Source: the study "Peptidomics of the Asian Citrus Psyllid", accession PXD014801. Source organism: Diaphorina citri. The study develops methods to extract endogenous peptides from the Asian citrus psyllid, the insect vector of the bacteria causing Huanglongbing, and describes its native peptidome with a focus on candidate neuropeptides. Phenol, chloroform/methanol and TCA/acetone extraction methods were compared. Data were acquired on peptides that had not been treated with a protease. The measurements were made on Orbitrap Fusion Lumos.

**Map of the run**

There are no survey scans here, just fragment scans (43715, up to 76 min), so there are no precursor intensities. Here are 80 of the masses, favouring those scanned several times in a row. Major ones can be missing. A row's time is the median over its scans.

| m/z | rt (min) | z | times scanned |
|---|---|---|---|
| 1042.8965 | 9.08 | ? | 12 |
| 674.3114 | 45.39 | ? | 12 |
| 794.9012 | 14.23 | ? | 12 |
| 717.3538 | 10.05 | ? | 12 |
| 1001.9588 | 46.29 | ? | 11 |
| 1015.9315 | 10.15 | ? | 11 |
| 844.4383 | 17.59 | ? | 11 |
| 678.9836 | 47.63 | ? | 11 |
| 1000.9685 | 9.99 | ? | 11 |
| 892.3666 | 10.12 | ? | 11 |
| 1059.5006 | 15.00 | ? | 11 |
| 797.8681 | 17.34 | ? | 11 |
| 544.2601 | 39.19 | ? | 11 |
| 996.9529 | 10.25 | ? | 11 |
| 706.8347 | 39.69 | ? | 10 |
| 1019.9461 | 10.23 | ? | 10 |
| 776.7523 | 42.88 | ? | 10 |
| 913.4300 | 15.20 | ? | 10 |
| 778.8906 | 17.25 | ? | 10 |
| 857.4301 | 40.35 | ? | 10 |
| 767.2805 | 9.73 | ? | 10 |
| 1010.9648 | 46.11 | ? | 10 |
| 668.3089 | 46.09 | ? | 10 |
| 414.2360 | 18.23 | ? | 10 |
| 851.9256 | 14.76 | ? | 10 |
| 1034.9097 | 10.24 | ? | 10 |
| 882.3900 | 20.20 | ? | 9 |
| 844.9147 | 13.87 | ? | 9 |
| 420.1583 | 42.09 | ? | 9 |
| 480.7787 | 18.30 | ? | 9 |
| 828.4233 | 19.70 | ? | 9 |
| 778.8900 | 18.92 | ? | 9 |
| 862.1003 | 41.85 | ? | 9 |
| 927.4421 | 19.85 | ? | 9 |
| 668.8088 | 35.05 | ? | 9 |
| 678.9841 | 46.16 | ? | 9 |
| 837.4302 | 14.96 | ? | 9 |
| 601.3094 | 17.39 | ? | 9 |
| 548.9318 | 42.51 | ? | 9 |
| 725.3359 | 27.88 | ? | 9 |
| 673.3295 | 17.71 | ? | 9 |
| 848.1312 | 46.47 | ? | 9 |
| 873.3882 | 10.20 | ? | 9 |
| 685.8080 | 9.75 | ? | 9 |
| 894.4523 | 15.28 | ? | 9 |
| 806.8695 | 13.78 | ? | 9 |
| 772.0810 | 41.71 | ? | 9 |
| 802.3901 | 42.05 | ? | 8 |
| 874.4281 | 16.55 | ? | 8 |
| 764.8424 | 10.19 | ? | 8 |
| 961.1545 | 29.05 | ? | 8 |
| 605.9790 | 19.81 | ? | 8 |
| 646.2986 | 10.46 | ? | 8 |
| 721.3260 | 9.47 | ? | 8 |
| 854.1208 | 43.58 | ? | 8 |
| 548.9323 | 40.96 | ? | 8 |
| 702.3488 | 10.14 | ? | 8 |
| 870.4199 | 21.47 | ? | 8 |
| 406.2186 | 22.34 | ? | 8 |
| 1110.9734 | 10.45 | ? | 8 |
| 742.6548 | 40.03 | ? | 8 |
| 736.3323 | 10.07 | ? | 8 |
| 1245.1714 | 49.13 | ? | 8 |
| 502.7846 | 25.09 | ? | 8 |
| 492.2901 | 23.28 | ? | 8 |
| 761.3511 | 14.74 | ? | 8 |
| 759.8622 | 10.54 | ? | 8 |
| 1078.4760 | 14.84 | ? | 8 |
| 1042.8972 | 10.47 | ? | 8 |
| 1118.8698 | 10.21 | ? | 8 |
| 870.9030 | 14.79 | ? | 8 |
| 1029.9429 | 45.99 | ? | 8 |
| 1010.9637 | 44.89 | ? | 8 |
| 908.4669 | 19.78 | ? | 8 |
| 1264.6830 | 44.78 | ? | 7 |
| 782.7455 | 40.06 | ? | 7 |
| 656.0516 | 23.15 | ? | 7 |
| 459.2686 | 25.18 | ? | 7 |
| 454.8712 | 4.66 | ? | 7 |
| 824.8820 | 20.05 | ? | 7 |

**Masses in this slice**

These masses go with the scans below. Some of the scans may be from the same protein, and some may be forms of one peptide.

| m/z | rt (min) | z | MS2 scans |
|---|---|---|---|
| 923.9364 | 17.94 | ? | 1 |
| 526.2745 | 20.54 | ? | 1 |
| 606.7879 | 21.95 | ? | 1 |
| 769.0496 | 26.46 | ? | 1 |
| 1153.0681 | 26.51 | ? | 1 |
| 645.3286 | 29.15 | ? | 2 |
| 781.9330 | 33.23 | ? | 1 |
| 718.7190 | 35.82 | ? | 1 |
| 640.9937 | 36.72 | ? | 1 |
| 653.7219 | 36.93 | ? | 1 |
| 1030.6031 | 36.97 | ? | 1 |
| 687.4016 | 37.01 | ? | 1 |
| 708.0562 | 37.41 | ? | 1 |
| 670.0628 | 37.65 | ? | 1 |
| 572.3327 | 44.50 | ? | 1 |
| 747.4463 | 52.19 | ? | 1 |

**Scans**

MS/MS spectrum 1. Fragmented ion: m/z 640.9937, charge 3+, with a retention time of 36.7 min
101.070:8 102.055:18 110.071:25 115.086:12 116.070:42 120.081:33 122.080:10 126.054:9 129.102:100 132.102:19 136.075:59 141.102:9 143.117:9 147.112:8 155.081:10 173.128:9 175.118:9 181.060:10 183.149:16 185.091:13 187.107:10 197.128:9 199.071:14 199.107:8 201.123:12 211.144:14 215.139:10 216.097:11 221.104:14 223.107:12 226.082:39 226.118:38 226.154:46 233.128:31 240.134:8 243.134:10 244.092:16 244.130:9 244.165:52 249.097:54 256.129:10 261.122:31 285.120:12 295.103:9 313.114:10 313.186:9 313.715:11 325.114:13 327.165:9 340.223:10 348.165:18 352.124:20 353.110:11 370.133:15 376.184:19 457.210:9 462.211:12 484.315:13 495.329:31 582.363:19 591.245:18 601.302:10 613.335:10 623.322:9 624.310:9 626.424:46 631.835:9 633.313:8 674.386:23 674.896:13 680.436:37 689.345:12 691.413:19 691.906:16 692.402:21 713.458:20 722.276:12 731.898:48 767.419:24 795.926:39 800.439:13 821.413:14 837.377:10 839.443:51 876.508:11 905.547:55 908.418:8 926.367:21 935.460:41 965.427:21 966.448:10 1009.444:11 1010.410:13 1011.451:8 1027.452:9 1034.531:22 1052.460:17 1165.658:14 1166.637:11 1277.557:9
Assignments: y1 (132.102) | y6 (626.424) | y6^2+ (313.715) | y7 (713.458) | y8 (876.508) | y12^2+ (674.386) | y13^2+ (731.898) | y14^2+ (767.419) | y15^2+ (795.926) | y16^2+ (839.443) | b2 (244.092) | b2-18 (226.082) | b3-18 (313.114) | b4-18 (370.133) | b10-18 (1027.452) | a1 (102.055) | a2 (216.097) | internal SPK (313.186) | internal PKVGL (495.329) | immonium Y (136.075)
Rank 1: ENSGADDRLSYSPKVGLL, almost certain

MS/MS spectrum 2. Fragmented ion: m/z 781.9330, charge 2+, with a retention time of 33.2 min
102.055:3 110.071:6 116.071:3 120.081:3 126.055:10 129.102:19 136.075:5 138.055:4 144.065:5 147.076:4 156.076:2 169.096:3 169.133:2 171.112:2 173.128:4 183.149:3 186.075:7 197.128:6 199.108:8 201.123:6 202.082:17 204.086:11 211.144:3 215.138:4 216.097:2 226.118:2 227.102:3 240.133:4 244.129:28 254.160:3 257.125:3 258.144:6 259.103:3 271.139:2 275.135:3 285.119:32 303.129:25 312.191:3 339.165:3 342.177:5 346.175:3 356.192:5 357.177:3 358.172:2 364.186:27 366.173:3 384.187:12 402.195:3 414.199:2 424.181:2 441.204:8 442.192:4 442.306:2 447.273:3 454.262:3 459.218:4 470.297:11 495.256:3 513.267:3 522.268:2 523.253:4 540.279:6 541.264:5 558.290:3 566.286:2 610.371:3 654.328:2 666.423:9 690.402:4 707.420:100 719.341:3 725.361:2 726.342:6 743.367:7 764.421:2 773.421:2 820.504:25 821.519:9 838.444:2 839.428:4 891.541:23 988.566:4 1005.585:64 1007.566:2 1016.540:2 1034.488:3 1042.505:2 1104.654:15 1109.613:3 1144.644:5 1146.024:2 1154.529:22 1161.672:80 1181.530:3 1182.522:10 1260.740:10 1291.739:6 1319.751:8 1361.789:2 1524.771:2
Assignments: y1 (147.076) | y2 (244.129) | y4 (454.262) | y5 (610.371) | y6 (707.420) | y7 (820.504) | y8 (891.541) | y9 (1005.585) | y10 (1104.654) | y11 (1161.672) | y12 (1260.740) | y13 (1361.789) | b2 (202.082) | b3 (303.129) | b4 (402.195) | b5 (459.218) | b6 (558.290) | b8 (743.367) | b11 (1109.613) | b13 (1319.751) | y2-18 (226.118) | y2-17 (227.102) | y9-17 (988.566) | y11-17 (1144.644) | b3-18 (285.119) | b4-18 (384.187) | b5-18 (441.204) | b5-17 (442.192) | b6-18 (540.279) | b6-17 (541.264) | b8-18 (725.361) | b8-17 (726.342) | b9-18 (838.444) | b9-17 (839.428) | a3 (275.135) | a13 (1291.739) | parent-17^2+ (773.421) | internal TV-28 (173.128) | internal IP-28 (183.149) | internal TV (201.123) | internal IP (211.144) | internal NT (216.097) | internal TVG-18 (240.133) | internal PR (254.160) | internal TVG (258.144) | internal GVN (271.139) | internal GVNA (342.177)
Rank 1: SNTVGVNAIPRPLPQ, almost certain

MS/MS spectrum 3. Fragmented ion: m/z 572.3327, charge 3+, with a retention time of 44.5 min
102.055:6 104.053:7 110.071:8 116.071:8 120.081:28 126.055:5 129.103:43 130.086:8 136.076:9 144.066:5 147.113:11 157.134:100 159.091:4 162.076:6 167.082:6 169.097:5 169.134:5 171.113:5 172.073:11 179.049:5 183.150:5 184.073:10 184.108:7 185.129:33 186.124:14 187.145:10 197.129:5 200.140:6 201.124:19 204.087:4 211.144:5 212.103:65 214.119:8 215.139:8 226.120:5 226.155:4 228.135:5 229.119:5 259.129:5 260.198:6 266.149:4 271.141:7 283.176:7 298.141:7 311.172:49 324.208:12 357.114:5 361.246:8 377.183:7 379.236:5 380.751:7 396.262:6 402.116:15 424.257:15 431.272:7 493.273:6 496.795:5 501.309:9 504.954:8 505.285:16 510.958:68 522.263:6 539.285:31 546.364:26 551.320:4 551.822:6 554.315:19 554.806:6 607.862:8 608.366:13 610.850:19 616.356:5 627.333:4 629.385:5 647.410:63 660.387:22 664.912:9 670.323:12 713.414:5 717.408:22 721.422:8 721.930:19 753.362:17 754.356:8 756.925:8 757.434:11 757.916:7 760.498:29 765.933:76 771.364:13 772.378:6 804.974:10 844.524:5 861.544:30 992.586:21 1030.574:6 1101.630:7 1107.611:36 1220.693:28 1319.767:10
Assignments: y1 (147.113) | y2 (260.198) | y3 (361.246) | y5 (546.364) | y6 (647.410) | y6^2+ (324.208) | y7 (760.498) | y7^2+ (380.751) | y8 (861.544) | y8^2+ (431.272) | y9 (992.586) | y9^2+ (496.795) | y10 (1107.611) | y10^2+ (554.315) | y11 (1220.693) | y11^2+ (610.850) | y12 (1319.767) | y12^2+ (660.387) | y13^2+ (717.408) | y14^2+ (765.933) | y14^3+ (510.958) | b2 (185.129) | y1-18 (129.103) | y1-17 (130.086) | y8-17 (844.524) | y14-18^2+ (756.925) | a2 (157.134) | internal LP-28 (183.150) | internal PN-28 (184.108) | internal GK (186.124) | internal TL-28 (187.145) | internal TL-18 (197.129) | internal LD-28 (201.124) | internal LP (211.144) | internal PN (212.103) | internal NV (214.119) | internal TL (215.139) | internal LD (229.119) | internal PNV (311.172) | internal LPNV (424.257) | internal PNVLD (539.285) | internal PNVLDM (670.323) | immonium M (104.053)
Rank 1: ALPNVLDMTLTGKTLK, almost certain

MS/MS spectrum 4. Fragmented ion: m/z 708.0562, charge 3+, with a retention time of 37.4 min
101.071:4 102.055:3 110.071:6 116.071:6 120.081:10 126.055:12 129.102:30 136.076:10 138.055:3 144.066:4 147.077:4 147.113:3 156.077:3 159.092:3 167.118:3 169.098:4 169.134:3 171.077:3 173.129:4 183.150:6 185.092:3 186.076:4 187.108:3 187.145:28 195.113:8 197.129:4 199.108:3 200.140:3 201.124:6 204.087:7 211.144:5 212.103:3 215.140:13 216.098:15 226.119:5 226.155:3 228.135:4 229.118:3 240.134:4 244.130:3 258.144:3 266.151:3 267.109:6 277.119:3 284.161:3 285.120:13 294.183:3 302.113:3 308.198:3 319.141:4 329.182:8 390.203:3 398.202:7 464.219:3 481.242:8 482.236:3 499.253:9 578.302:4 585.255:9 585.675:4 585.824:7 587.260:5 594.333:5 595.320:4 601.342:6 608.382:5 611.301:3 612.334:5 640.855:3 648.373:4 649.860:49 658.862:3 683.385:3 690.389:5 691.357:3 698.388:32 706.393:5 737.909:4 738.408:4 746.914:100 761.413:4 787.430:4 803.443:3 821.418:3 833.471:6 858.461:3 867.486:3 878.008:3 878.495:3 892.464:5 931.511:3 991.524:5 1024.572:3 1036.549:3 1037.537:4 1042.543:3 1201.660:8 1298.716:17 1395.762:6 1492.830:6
Assignments: y1 (147.113) | y5 (578.302) | y6 (706.393) | y7 (821.418) | y8 (892.464) | y9 (991.524) | y11 (1201.660) | y11^2+ (601.342) | y12 (1298.716) | y12^2+ (649.860) | y13 (1395.762) | y13^2+ (698.388) | y14 (1492.830) | y14^2+ (746.914) | y15^2+ (803.443) | b2 (215.140) | b3 (329.182) | y1-18 (129.102) | y2-18 (200.140) | y2-17 (201.124) | y12-18^2+ (640.855) | y14-18^2+ (737.909) | y14-17^2+ (738.408) | b2-18 (197.129) | b5-18 (499.253) | b6-18 (612.334) | a2 (187.145) | internal PP-28 (167.118) | internal IP-28 (183.150) | internal PP (195.113) | internal IP (211.144) | internal NT (216.098) | internal IN (228.135) | internal DK (244.130) | internal IPP (308.198) | immonium W (159.092)
Rank 1: TINTSIPPPPIVADKSWSAK, almost certain

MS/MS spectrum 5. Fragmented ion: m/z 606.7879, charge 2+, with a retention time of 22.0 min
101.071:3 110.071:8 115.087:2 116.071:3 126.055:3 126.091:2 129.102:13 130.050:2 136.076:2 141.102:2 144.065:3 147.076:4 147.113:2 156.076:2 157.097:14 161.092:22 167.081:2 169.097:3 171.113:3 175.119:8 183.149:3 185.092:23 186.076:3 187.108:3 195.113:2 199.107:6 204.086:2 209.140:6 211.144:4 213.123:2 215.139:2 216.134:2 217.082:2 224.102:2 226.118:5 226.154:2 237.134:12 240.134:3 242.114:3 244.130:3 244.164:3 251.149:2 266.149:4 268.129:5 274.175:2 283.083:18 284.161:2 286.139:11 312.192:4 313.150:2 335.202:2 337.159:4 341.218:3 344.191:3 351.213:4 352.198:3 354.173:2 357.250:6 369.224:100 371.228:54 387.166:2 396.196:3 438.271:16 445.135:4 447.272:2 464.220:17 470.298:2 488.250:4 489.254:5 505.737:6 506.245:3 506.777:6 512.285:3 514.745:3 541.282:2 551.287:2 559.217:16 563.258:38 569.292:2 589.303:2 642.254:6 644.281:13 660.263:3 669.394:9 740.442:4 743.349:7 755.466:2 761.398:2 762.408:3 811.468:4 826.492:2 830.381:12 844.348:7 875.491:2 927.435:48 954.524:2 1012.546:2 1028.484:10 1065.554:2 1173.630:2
Assignments: y1 (175.119) | y3 (369.224) | y6 (644.281) | y7 (743.349) | y8 (830.381) | y9 (927.435) | y9^2+ (464.220) | y10 (1028.484) | y10^2+ (514.745) | b2 (185.092) | b3 (286.139) | b6 (569.292) | b9 (844.348) | y3-18 (351.213) | y3-17 (352.198) | y10-18^2+ (505.737) | b2-18 (167.081) | b3-18 (268.129) | b6-18 (551.287) | a2 (157.097) | internal SV-18 (169.097) | internal PT-28 (171.113) | internal SV (187.108) | internal PP (195.113) | internal PT (199.107) | internal PSV-18 (266.149) | internal PSV (284.161) | internal PSVC (387.166) | internal PSVCGD (559.217)
Rank 1: SPTPSVCGDPPR, almost certain

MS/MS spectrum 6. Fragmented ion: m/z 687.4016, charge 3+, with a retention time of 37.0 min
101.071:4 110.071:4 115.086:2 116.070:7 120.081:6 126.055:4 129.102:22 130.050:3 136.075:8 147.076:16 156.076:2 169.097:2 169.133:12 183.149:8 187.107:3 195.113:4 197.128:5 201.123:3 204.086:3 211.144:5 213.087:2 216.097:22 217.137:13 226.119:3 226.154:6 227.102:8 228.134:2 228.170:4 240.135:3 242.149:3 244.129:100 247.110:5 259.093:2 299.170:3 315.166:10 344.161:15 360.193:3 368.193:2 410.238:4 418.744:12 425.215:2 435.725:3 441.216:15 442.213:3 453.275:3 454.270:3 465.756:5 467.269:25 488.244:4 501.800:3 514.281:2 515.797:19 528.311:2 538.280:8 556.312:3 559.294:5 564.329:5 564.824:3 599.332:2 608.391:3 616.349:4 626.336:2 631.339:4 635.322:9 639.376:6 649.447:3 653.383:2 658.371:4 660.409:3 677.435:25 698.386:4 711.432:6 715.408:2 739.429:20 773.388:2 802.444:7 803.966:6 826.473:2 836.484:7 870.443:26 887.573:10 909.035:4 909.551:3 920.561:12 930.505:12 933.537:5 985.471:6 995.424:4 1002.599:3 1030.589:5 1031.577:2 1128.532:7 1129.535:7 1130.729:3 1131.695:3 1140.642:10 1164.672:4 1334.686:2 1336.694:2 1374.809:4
Assignments: y1 (147.076) | y2 (244.129) | y4 (454.270) | y8 (920.561) | b2 (216.097) | b3 (315.166) | b6 (639.376) | b7 (802.444) | b8 (930.505) | b8^2+ (465.756) | b9^2+ (514.281) | b10 (1140.642) | b14^2+ (803.966) | b16^2+ (909.035) | y1-17 (130.050) | y2-18 (226.119) | y2-17 (227.102) | internal PVY (360.193) | internal PLPKLQ (677.435) | internal PVYQPL (698.386) | immonium Q (101.071) | immonium Y (136.075)
Rank 1: TNVKPVYQPLPKLQPLPQ, almost certain

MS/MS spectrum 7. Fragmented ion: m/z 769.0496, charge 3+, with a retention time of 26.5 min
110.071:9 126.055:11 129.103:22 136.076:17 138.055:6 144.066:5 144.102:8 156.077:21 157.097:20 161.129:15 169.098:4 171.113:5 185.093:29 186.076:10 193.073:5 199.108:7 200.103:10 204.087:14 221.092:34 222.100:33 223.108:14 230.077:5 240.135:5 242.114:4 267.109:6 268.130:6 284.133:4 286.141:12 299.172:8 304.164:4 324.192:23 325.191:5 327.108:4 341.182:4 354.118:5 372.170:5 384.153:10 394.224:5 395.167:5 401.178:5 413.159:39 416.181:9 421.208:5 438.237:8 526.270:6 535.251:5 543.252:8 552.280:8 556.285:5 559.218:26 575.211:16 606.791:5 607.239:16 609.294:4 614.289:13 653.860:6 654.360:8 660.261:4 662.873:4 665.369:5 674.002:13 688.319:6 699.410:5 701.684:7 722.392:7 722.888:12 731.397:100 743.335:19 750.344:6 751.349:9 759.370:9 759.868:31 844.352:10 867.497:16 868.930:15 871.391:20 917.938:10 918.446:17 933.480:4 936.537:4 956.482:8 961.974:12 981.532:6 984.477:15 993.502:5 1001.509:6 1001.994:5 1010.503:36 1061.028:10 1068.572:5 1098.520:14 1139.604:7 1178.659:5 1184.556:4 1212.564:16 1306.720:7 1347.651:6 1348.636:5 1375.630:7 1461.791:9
Relative to scan 5, this peptide measures about 1092.57 Da heavier. Shared peaks include that scan's b2, b3 and b9. Shifted by that mass, divided by the ion's charge: that scan's y3 to 1461.791 (y12 here), y9^2+ to 1010.503 (y18^2+ here), y10^2+ to 1061.028 (y19^2+ here).
Assignments: y1 (156.077) | y2 (284.133) | y4 (526.270) | y5 (654.360) | y9^2+ (556.285) | y12 (1461.791) | y12^2+ (731.397) | y15^2+ (868.930) | y17^2+ (961.974) | y18^2+ (1010.503) | y18^3+ (674.002) | y19^2+ (1061.028) | b2 (185.093) | b3 (286.141) | b9 (844.352) | y2-17 (267.109) | y3-18 (395.167) | y12-18^2+ (722.392) | y12-17^2+ (722.888) | y18-18^2+ (1001.509) | y18-17^2+ (1001.994) | b3-18 (268.130) | a2 (157.097) | internal PSVCGD (559.218) | immonium H (110.071)
Rank 1: SPTPSVCGDPPRETNIKIEQH, almost certain

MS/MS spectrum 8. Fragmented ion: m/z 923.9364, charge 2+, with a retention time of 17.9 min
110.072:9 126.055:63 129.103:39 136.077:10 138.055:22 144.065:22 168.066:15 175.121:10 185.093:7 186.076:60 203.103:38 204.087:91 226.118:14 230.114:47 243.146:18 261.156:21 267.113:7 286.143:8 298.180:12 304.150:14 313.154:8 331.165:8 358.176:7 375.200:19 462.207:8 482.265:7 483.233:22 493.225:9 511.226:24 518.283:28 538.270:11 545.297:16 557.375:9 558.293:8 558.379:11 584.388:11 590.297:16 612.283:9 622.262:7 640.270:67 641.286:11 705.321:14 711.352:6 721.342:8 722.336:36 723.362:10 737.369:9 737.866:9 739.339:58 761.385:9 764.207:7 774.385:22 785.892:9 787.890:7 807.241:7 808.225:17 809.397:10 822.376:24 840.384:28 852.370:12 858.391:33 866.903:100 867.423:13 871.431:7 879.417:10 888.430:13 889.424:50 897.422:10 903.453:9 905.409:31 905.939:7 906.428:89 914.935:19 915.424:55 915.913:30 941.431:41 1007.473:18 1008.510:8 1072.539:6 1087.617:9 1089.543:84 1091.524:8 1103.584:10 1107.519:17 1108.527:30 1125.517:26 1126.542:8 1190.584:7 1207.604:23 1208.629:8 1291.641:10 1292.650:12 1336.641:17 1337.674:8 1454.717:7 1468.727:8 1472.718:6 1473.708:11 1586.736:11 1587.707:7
Assignments: y2 (261.156) | y3 (375.200) | y4 (538.270) | y6 (722.336) | y8 (906.428) | y9 (1007.473) | y10 (1108.527) | y11 (1207.604) | y12 (1336.641) | y13 (1473.708) | y14^2+ (787.890) | y16^2+ (888.430) | b5 (511.226) | b6 (640.270) | b7 (739.339) | b8 (840.384) | b9 (941.431) | b11 (1125.517) | b15 (1586.736) | y2-18 (243.146) | y3-17 (358.176) | y6-17 (705.321) | y11-17 (1190.584) | y16-18^2+ (879.417) | b5-18 (493.225) | b6-18 (622.262) | b8-18 (822.376) | b9-18^2+ (462.207) | b11-18 (1107.519) | a5 (483.233) | parent-18^2+ (914.935) | parent-17^2+ (915.424) | internal TPS (286.143) | internal PSYNK (590.297) | immonium H (110.072) | immonium Y (136.077)
Rank 1: ASNTHEVTTPSPSYNKN, almost certain

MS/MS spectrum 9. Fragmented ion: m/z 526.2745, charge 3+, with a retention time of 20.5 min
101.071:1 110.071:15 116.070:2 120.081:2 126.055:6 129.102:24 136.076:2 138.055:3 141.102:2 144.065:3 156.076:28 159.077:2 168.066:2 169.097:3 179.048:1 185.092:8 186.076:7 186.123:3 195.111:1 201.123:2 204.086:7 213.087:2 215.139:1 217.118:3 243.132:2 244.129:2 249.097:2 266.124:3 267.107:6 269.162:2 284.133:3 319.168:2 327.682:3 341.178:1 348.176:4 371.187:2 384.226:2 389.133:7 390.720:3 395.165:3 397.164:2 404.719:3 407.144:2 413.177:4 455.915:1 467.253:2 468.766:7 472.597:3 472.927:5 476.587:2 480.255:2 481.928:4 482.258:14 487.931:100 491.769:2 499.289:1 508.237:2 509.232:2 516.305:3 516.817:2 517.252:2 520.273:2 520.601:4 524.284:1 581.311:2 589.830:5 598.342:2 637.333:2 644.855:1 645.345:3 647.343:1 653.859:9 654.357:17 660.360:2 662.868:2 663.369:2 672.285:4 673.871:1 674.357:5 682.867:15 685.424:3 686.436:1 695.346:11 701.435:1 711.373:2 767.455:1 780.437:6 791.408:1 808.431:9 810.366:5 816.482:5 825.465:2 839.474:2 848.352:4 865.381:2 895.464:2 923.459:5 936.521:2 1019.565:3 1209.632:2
Relative to scan 7, this peptide measures about 728.33 Da lighter. Shared peaks include that scan's y1, y2 and y5.
Assignments: y1 (156.076) | y2 (284.133) | y3 (413.177) | y5 (654.357) | y5^2+ (327.682) | y6^2+ (384.226) | y8^2+ (491.769) | y11^2+ (682.867) | y12^3+ (487.931) | b2 (213.087) | b7 (810.366) | b8 (923.459) | b11^2+ (647.343) | b12^2+ (711.373) | y2-18 (266.124) | y2-17 (267.107) | y3-18 (395.165) | y4-17 (509.232) | y5-17 (637.333) | y5-17^2+ (319.168) | y11-17^2+ (674.357) | a2 (185.092) | a8 (895.464) | parent-18^3+ (520.273) | parent-17^3+ (520.601) | internal PPRE (480.255) | internal KIEQ (499.289) | internal PPRETN (695.346) | immonium Q (101.071) | immonium H (110.071)
Rank 1: DPPRETNIKIEQH, almost certain

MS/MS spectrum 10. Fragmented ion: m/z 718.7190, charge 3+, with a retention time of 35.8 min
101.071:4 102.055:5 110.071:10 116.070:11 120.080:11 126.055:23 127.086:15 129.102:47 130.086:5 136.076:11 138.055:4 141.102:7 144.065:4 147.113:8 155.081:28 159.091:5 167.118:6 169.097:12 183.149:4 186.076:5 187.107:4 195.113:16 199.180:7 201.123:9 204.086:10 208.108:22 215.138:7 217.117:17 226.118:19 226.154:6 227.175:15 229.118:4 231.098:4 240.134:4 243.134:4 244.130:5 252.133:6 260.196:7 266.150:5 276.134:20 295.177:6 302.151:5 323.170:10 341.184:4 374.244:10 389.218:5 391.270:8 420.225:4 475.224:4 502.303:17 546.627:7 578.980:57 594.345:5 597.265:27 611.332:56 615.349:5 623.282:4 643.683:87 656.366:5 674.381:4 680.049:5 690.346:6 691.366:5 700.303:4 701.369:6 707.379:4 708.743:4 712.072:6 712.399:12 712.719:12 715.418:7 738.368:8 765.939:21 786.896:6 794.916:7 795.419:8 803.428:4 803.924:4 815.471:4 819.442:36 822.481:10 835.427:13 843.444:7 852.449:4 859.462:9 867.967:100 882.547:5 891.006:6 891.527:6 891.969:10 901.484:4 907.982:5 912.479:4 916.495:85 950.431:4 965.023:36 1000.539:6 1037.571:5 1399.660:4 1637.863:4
Assignments: y1 (147.113) | y2 (260.196) | y8 (882.547) | y15 (1637.863) | y15^2+ (819.442) | y16^2+ (867.967) | y17^2+ (916.495) | y18^2+ (965.023) | y18^3+ (643.683) | y19^2+ (1000.539) | b2 (155.081) | b3 (226.118) | b4 (323.170) | b5 (420.225) | y1-18 (129.102) | y1-17 (130.086) | y16-17^2+ (859.462) | y17-17^2+ (907.982) | b3-18 (208.108) | a2 (127.086) | a4 (295.177) | parent-18^3+ (712.719) | internal PAP (266.150) | internal PPPP (389.218) | immonium W (159.091)
Rank 1: GPAPPPPATNAWDRPLNAALK, highly likely

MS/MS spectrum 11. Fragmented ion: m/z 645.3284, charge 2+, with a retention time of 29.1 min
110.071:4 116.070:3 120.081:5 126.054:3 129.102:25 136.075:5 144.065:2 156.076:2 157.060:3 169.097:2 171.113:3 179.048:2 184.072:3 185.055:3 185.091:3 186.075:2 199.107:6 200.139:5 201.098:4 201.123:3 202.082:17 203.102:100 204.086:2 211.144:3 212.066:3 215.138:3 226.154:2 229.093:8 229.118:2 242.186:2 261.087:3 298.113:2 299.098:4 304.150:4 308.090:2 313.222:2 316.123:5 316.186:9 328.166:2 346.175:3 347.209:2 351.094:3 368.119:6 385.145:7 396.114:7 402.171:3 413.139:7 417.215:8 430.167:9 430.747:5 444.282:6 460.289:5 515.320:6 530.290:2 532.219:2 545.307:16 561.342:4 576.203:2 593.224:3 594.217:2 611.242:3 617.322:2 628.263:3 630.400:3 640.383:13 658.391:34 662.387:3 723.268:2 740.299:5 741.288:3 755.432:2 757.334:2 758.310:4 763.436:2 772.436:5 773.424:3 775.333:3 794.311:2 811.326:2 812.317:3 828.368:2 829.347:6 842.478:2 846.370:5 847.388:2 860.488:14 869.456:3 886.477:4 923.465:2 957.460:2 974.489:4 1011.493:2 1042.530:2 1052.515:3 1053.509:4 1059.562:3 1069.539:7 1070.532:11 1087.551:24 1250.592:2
Assignments: y2 (203.102) | y3 (316.186) | y4 (444.282) | y5 (515.320) | y6 (662.387) | y7 (763.436) | y8 (860.488) | y8^2+ (430.747) | b2 (202.082) | b3 (316.123) | b4 (430.167) | b6 (628.263) | b7 (775.333) | b8 (846.370) | b10 (1087.551) | y2-18 (185.091) | y8-18 (842.478) | b2-18 (184.072) | b2-17 (185.055) | b3-18 (298.113) | b3-17 (299.098) | b4-17 (413.139) | b6-17 (611.242) | b7-18 (757.334) | b7-17 (758.310) | b8-18 (828.368) | b8-17 (829.347) | b10-18 (1069.539) | b10-17 (1070.532) | a4 (402.171) | a10 (1059.562) | internal PT-28 (171.113) | internal PT (199.107) | internal AK (200.139) | internal NN-28 (201.098) | internal LP (211.144) | internal NN (229.093) | internal KL (242.186) | internal AKL (313.222) | internal PTF-18 (328.166) | internal PTF (346.175) | internal FAK (347.209) | internal PTFA (417.215) | internal FAKL (460.289) | internal PTFAK (545.307) | internal PTFAKL (658.391) | immonium F (120.081)
Rank 1: SNNNPTFAKLPS, almost certain

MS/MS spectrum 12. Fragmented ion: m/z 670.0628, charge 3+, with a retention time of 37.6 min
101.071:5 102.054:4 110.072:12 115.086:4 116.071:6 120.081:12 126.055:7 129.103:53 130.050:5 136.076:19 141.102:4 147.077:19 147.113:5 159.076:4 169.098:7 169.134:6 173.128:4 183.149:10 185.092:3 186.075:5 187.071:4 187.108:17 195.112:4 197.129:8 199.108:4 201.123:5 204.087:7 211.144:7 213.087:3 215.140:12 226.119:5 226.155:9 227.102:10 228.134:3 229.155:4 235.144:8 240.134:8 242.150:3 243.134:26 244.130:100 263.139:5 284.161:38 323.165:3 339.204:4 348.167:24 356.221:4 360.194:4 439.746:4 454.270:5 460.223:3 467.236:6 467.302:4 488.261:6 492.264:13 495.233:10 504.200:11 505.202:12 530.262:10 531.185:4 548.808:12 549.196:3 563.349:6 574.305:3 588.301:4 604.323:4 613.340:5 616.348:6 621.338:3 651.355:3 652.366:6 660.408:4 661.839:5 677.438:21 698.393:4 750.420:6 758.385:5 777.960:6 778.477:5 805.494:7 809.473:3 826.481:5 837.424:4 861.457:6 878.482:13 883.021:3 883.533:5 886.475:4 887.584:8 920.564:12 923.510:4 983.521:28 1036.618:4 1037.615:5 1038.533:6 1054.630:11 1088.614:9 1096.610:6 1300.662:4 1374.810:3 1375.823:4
Assignments: y1 (147.077) | y2 (244.130) | y4 (454.270) | y8 (920.564) | y14^2+ (809.473) | b2 (263.139) | b6 (750.420) | b7 (878.482) | b7^2+ (439.746) | b8^2+ (488.261) | b9 (1088.614) | b13^2+ (777.960) | b14^2+ (826.481) | b15^2+ (883.021) | y1-17 (130.050) | y2-18 (226.119) | y2-17 (227.102) | y3-18 (339.204) | b7-17 (861.457) | a2 (235.144) | internal PVY (360.194) | internal PKLQ (467.302) | internal PLPKLQ (677.438) | internal PVYQPL (698.393) | immonium Q (101.071) | immonium Y (136.076)
Rank 1: YVKPVYQPLPKLQPLPQ, almost certain

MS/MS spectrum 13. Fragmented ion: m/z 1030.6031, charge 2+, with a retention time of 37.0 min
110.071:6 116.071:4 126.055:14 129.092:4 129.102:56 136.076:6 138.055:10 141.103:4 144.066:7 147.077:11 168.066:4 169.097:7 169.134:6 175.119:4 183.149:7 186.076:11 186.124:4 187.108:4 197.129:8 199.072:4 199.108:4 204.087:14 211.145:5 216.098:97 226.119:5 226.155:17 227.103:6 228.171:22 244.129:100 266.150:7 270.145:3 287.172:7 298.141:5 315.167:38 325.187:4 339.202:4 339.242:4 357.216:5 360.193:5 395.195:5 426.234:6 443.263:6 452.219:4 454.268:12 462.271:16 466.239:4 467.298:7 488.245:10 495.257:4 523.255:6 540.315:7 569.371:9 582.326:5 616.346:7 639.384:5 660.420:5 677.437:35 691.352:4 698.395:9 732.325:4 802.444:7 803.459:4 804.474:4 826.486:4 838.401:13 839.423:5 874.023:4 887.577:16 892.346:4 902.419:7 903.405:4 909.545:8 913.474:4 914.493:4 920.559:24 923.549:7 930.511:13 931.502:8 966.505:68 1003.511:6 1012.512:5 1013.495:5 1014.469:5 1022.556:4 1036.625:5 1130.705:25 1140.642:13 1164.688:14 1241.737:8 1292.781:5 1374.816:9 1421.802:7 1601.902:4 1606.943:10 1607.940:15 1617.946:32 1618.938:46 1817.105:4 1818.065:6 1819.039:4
Same neutral mass as scan 6, at another charge and at about the same time. Recurring here: scan 6's b6, b7, b8, b10, y1, y2, y4 and y8.
Assignments: y1 (147.077) | y2 (244.129) | y3 (357.216) | y4 (454.268) | y5 (582.326) | y8 (920.559) | y10 (1130.705) | y14 (1617.946) | b2 (216.098) | b3 (315.167) | b4 (443.263) | b5 (540.315) | b6 (639.384) | b7 (802.444) | b8 (930.511) | b10 (1140.642) | b14 (1606.943) | y2-18 (226.119) | y2-17 (227.103) | y3-18 (339.202) | y11-17 (1241.737) | b2-17 (199.072) | b3-17 (298.141) | b4-17 (426.234) | b8-17 (913.474) | a3 (287.172) | internal PV-28 (169.134) | internal PL-28 (183.149) | internal PV (197.129) | internal PL (211.145) | internal KP (226.155) | internal VK (228.171) | internal LPK (339.242) | internal PVY (360.193) | internal PKLQ (467.298) | internal PLPKLQ (677.437) | immonium Y (136.076) | b14 isotope (1607.940) | y14 isotope (1618.938)
Rank 1: TNVKPVYQPLPKLQPLPQ, almost certain

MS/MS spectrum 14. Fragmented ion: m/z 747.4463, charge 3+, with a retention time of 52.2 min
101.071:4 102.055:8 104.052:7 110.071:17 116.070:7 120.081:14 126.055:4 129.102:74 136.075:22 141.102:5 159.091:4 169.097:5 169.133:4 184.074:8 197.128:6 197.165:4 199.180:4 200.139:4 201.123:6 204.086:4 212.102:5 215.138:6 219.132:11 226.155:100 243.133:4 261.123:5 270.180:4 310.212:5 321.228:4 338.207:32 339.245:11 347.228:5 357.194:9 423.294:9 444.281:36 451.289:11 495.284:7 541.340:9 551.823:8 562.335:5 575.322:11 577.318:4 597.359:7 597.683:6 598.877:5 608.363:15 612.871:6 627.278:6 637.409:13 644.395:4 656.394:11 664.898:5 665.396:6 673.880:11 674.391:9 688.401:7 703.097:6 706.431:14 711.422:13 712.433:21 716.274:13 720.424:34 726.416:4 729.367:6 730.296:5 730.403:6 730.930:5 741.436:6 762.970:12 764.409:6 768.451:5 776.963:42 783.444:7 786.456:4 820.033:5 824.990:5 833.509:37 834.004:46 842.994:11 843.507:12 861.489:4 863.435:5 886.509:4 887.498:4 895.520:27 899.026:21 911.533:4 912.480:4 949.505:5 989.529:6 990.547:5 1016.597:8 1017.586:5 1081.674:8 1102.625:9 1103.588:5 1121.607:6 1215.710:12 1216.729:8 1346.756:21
Assignments: y2 (219.132) | y3 (347.228) | y4 (444.281) | y5 (575.322) | y6 (688.401) | y9 (1016.597) | y10^2+ (577.318) | y13^2+ (726.416) | y16^2+ (895.520) | b3 (338.207) | b4 (451.289) | b11^2+ (612.871) | b12^2+ (656.394) | b13^2+ (720.424) | b14^2+ (776.963) | b15^2+ (833.509) | b16^2+ (899.026) | y2-18 (201.123) | y8-18 (911.533) | y16-18^2+ (886.509) | b13-18^2+ (711.422) | b14-17^2+ (768.451) | b15-17^2+ (824.990) | a2 (197.128) | a3 (310.212) | a4 (423.294) | parent-18^3+ (741.436) | internal MPK (357.194) | immonium Q (101.071) | immonium M (104.052) | immonium H (110.071) | b15^2+ isotope (834.004)
Rank 1: [Gln->pyro-Glu]-QLLLPKLINAHSQIIMPKLS, almost certain

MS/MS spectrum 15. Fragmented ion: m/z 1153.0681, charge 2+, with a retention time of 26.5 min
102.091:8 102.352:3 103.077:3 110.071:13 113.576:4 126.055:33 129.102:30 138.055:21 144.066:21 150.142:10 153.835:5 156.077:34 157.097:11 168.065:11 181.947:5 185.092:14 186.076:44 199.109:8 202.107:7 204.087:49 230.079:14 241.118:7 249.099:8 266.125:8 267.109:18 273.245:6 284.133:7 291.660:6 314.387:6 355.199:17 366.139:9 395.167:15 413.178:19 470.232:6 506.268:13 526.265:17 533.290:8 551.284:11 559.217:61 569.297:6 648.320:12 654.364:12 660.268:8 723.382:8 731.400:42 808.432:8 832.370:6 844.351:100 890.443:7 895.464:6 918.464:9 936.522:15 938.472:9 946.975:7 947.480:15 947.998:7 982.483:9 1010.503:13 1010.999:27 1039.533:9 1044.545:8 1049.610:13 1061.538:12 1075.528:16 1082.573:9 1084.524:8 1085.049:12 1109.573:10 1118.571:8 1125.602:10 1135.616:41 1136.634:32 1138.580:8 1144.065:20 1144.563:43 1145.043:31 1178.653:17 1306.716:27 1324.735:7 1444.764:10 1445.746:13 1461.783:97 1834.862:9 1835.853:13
Same neutral mass as scan 7, in a different charge state and at about the same time. Shared peaks include scan 7's b9, y1, y2, y4, y5, y12, y12^2+ and y18^2+.
Assignments: y1 (156.077) | y2 (284.133) | y3 (413.178) | y4 (526.265) | y5 (654.364) | y12 (1461.783) | y12^2+ (731.400) | y16^2+ (918.464) | y18^2+ (1010.503) | b2 (185.092) | b5 (470.232) | b6 (569.297) | b9 (844.351) | b17^2+ (890.443) | b18^2+ (946.975) | b20^2+ (1075.528) | y2-18 (266.125) | y2-17 (267.109) | y3-18 (395.167) | y12-17 (1444.764) | b6-18 (551.284) | b18-17^2+ (938.472) | a2 (157.097) | parent-18^2+ (1144.065) | parent-17^2+ (1144.563) | internal PSVCGD (559.217) | immonium H (110.071) | b18^2+ isotope (947.480) | y18^2+ isotope (1010.999)
Rank 1: SPTPSVCGDPPRETNIKIEQH, almost certain

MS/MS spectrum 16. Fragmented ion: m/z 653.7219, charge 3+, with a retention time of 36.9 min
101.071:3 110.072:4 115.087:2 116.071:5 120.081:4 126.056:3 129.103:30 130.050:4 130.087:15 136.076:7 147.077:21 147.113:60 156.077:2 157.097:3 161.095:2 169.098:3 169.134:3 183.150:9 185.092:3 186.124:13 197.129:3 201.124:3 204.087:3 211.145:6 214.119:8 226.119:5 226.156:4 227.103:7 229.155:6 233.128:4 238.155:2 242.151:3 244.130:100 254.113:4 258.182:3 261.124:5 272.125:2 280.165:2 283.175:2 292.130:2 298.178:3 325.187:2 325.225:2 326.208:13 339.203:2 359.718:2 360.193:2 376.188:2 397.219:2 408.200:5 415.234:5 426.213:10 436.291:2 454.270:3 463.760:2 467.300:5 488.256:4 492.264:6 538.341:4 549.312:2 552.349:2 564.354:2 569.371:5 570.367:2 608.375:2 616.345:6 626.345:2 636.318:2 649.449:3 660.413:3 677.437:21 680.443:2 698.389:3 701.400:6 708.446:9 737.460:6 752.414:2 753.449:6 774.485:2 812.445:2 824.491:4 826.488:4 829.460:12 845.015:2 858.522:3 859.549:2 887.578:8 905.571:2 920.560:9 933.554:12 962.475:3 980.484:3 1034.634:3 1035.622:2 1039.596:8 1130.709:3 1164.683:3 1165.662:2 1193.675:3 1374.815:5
Compared with scan 6, this peptide measures about 101.04 Da lighter. The peaks in common include scan 6's y1, y2, y4 and y8. Shifted by that mass, divided by the ion's charge: scan 6's b6 to 538.341 (b5 here), b7 to 701.400 (b6 here), b8 to 829.460 (b7 here), b8^2+ to 415.234 (b7^2+ here), b9^2+ to 463.760 (b8^2+ here).
Assignments: y1 (147.077) | y2 (244.130) | y4 (454.270) | y8 (920.560) | y10 (1130.709) | b2 (214.119) | b5 (538.341) | b6 (701.400) | b7 (829.460) | b7^2+ (415.234) | b8^2+ (463.760) | b9 (1039.596) | b13^2+ (753.449) | b15^2+ (858.522) | y1-17 (130.050) | y2-18 (226.119) | y2-17 (227.103) | y3-18 (339.203) | b3-17 (325.187) | a2 (186.124) | internal VKP (325.225) | internal PVY (360.193) | internal PLPK (436.291) | internal PKLQ (467.300) | internal PVYQ (488.256) | internal PKLQP (564.354) | internal PLPKLQ (677.437) | internal PVYQPL (698.389) | immonium Q (101.071) | immonium Y (136.076)
Rank 1: NVKPVYQPLPKLQPLPQ, almost certain

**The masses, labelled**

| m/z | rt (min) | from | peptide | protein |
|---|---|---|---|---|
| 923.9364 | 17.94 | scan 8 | ASNTHEVTTPSPSYNKN | Protein lingerer-like (A0A1S3DJZ2) |
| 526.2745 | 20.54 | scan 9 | DPPRETNIKIEQH | Protein lethal(2)essential for life-like (A0A1S3DSB7) |
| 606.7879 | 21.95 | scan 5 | SPTPSVCGDPPR | Protein lethal(2)essential for life-like (A0A1S3DSB7) |
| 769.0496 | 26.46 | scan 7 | SPTPSVCGDPPRETNIKIEQH | Protein lethal(2)essential for life-like (A0A1S3DSB7) |
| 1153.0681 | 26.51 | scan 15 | SPTPSVCGDPPRETNIKIEQH | Protein lethal(2)essential for life-like (A0A1S3DSB7) |
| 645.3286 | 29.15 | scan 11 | SNNNPTFAKLPS | Flocculation protein FLO11-like (A0A1S3D5Y9) |
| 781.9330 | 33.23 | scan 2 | SNTVGVNAIPRPLPQ | Flocculation protein FLO11-like (A0A1S3D5Y9) |
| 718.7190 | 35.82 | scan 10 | GPAPPPPATNAWDRPLNAALK | Protein PRRC2C (A0A3Q0J3F8) |
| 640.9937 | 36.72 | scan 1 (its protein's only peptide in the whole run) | ENSGADDRLSYSPKVGLL | Cytokine-like nuclear factor N-PAC (A0A3Q0JQD8) (rests on one peptide) |
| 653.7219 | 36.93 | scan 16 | NVKPVYQPLPKLQPLPQ | Flocculation protein FLO11-like (A0A1S3D5Y9) |
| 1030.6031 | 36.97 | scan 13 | TNVKPVYQPLPKLQPLPQ | Flocculation protein FLO11-like (A0A1S3D5Y9) |
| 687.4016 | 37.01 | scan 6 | TNVKPVYQPLPKLQPLPQ | Flocculation protein FLO11-like (A0A1S3D5Y9) |
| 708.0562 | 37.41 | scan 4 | TINTSIPPPPIVADKSWSAK | Protein PRRC2C (A0A3Q0J3F8) |
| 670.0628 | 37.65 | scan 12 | YVKPVYQPLPKLQPLPQ | Flocculation protein FLO11-like (A0A1S3D5Y9) |
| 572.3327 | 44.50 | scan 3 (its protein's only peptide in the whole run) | ALPNVLDMTLTGKTLK | enoyl-CoA hydratase (A0A1S3D1B5) (rests on one peptide) |
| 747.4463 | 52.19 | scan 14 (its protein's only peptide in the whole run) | [Gln->pyro-Glu]-QLLLPKLINAHSQIIMPKLS | Uncharacterized protein LOC103507166 isoform X1 (A0A1S3CXH2) (rests on one peptide) |

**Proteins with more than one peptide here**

- Scans 2, 6, 11, 12, 13 and 16: 5 peptides of Flocculation protein FLO11-like (LOC103511253, A0A1S3D5Y9). These scans cover residues 127-143, 145-162, 263-277 and 348-359 of its 986 residues.
- Scans 4 and 10: 2 peptides of Protein PRRC2C (LOC103512130, A0A3Q0J3F8). These scans cover residues 113-132 and 1178-1198 of its 1853 residues.
- Scans 5, 7, 9 and 15: 3 peptides of Protein lethal(2)essential for life-like (LOC103523529, A0A1S3DSB7). These scans cover residues 141-161 of its 161 residues.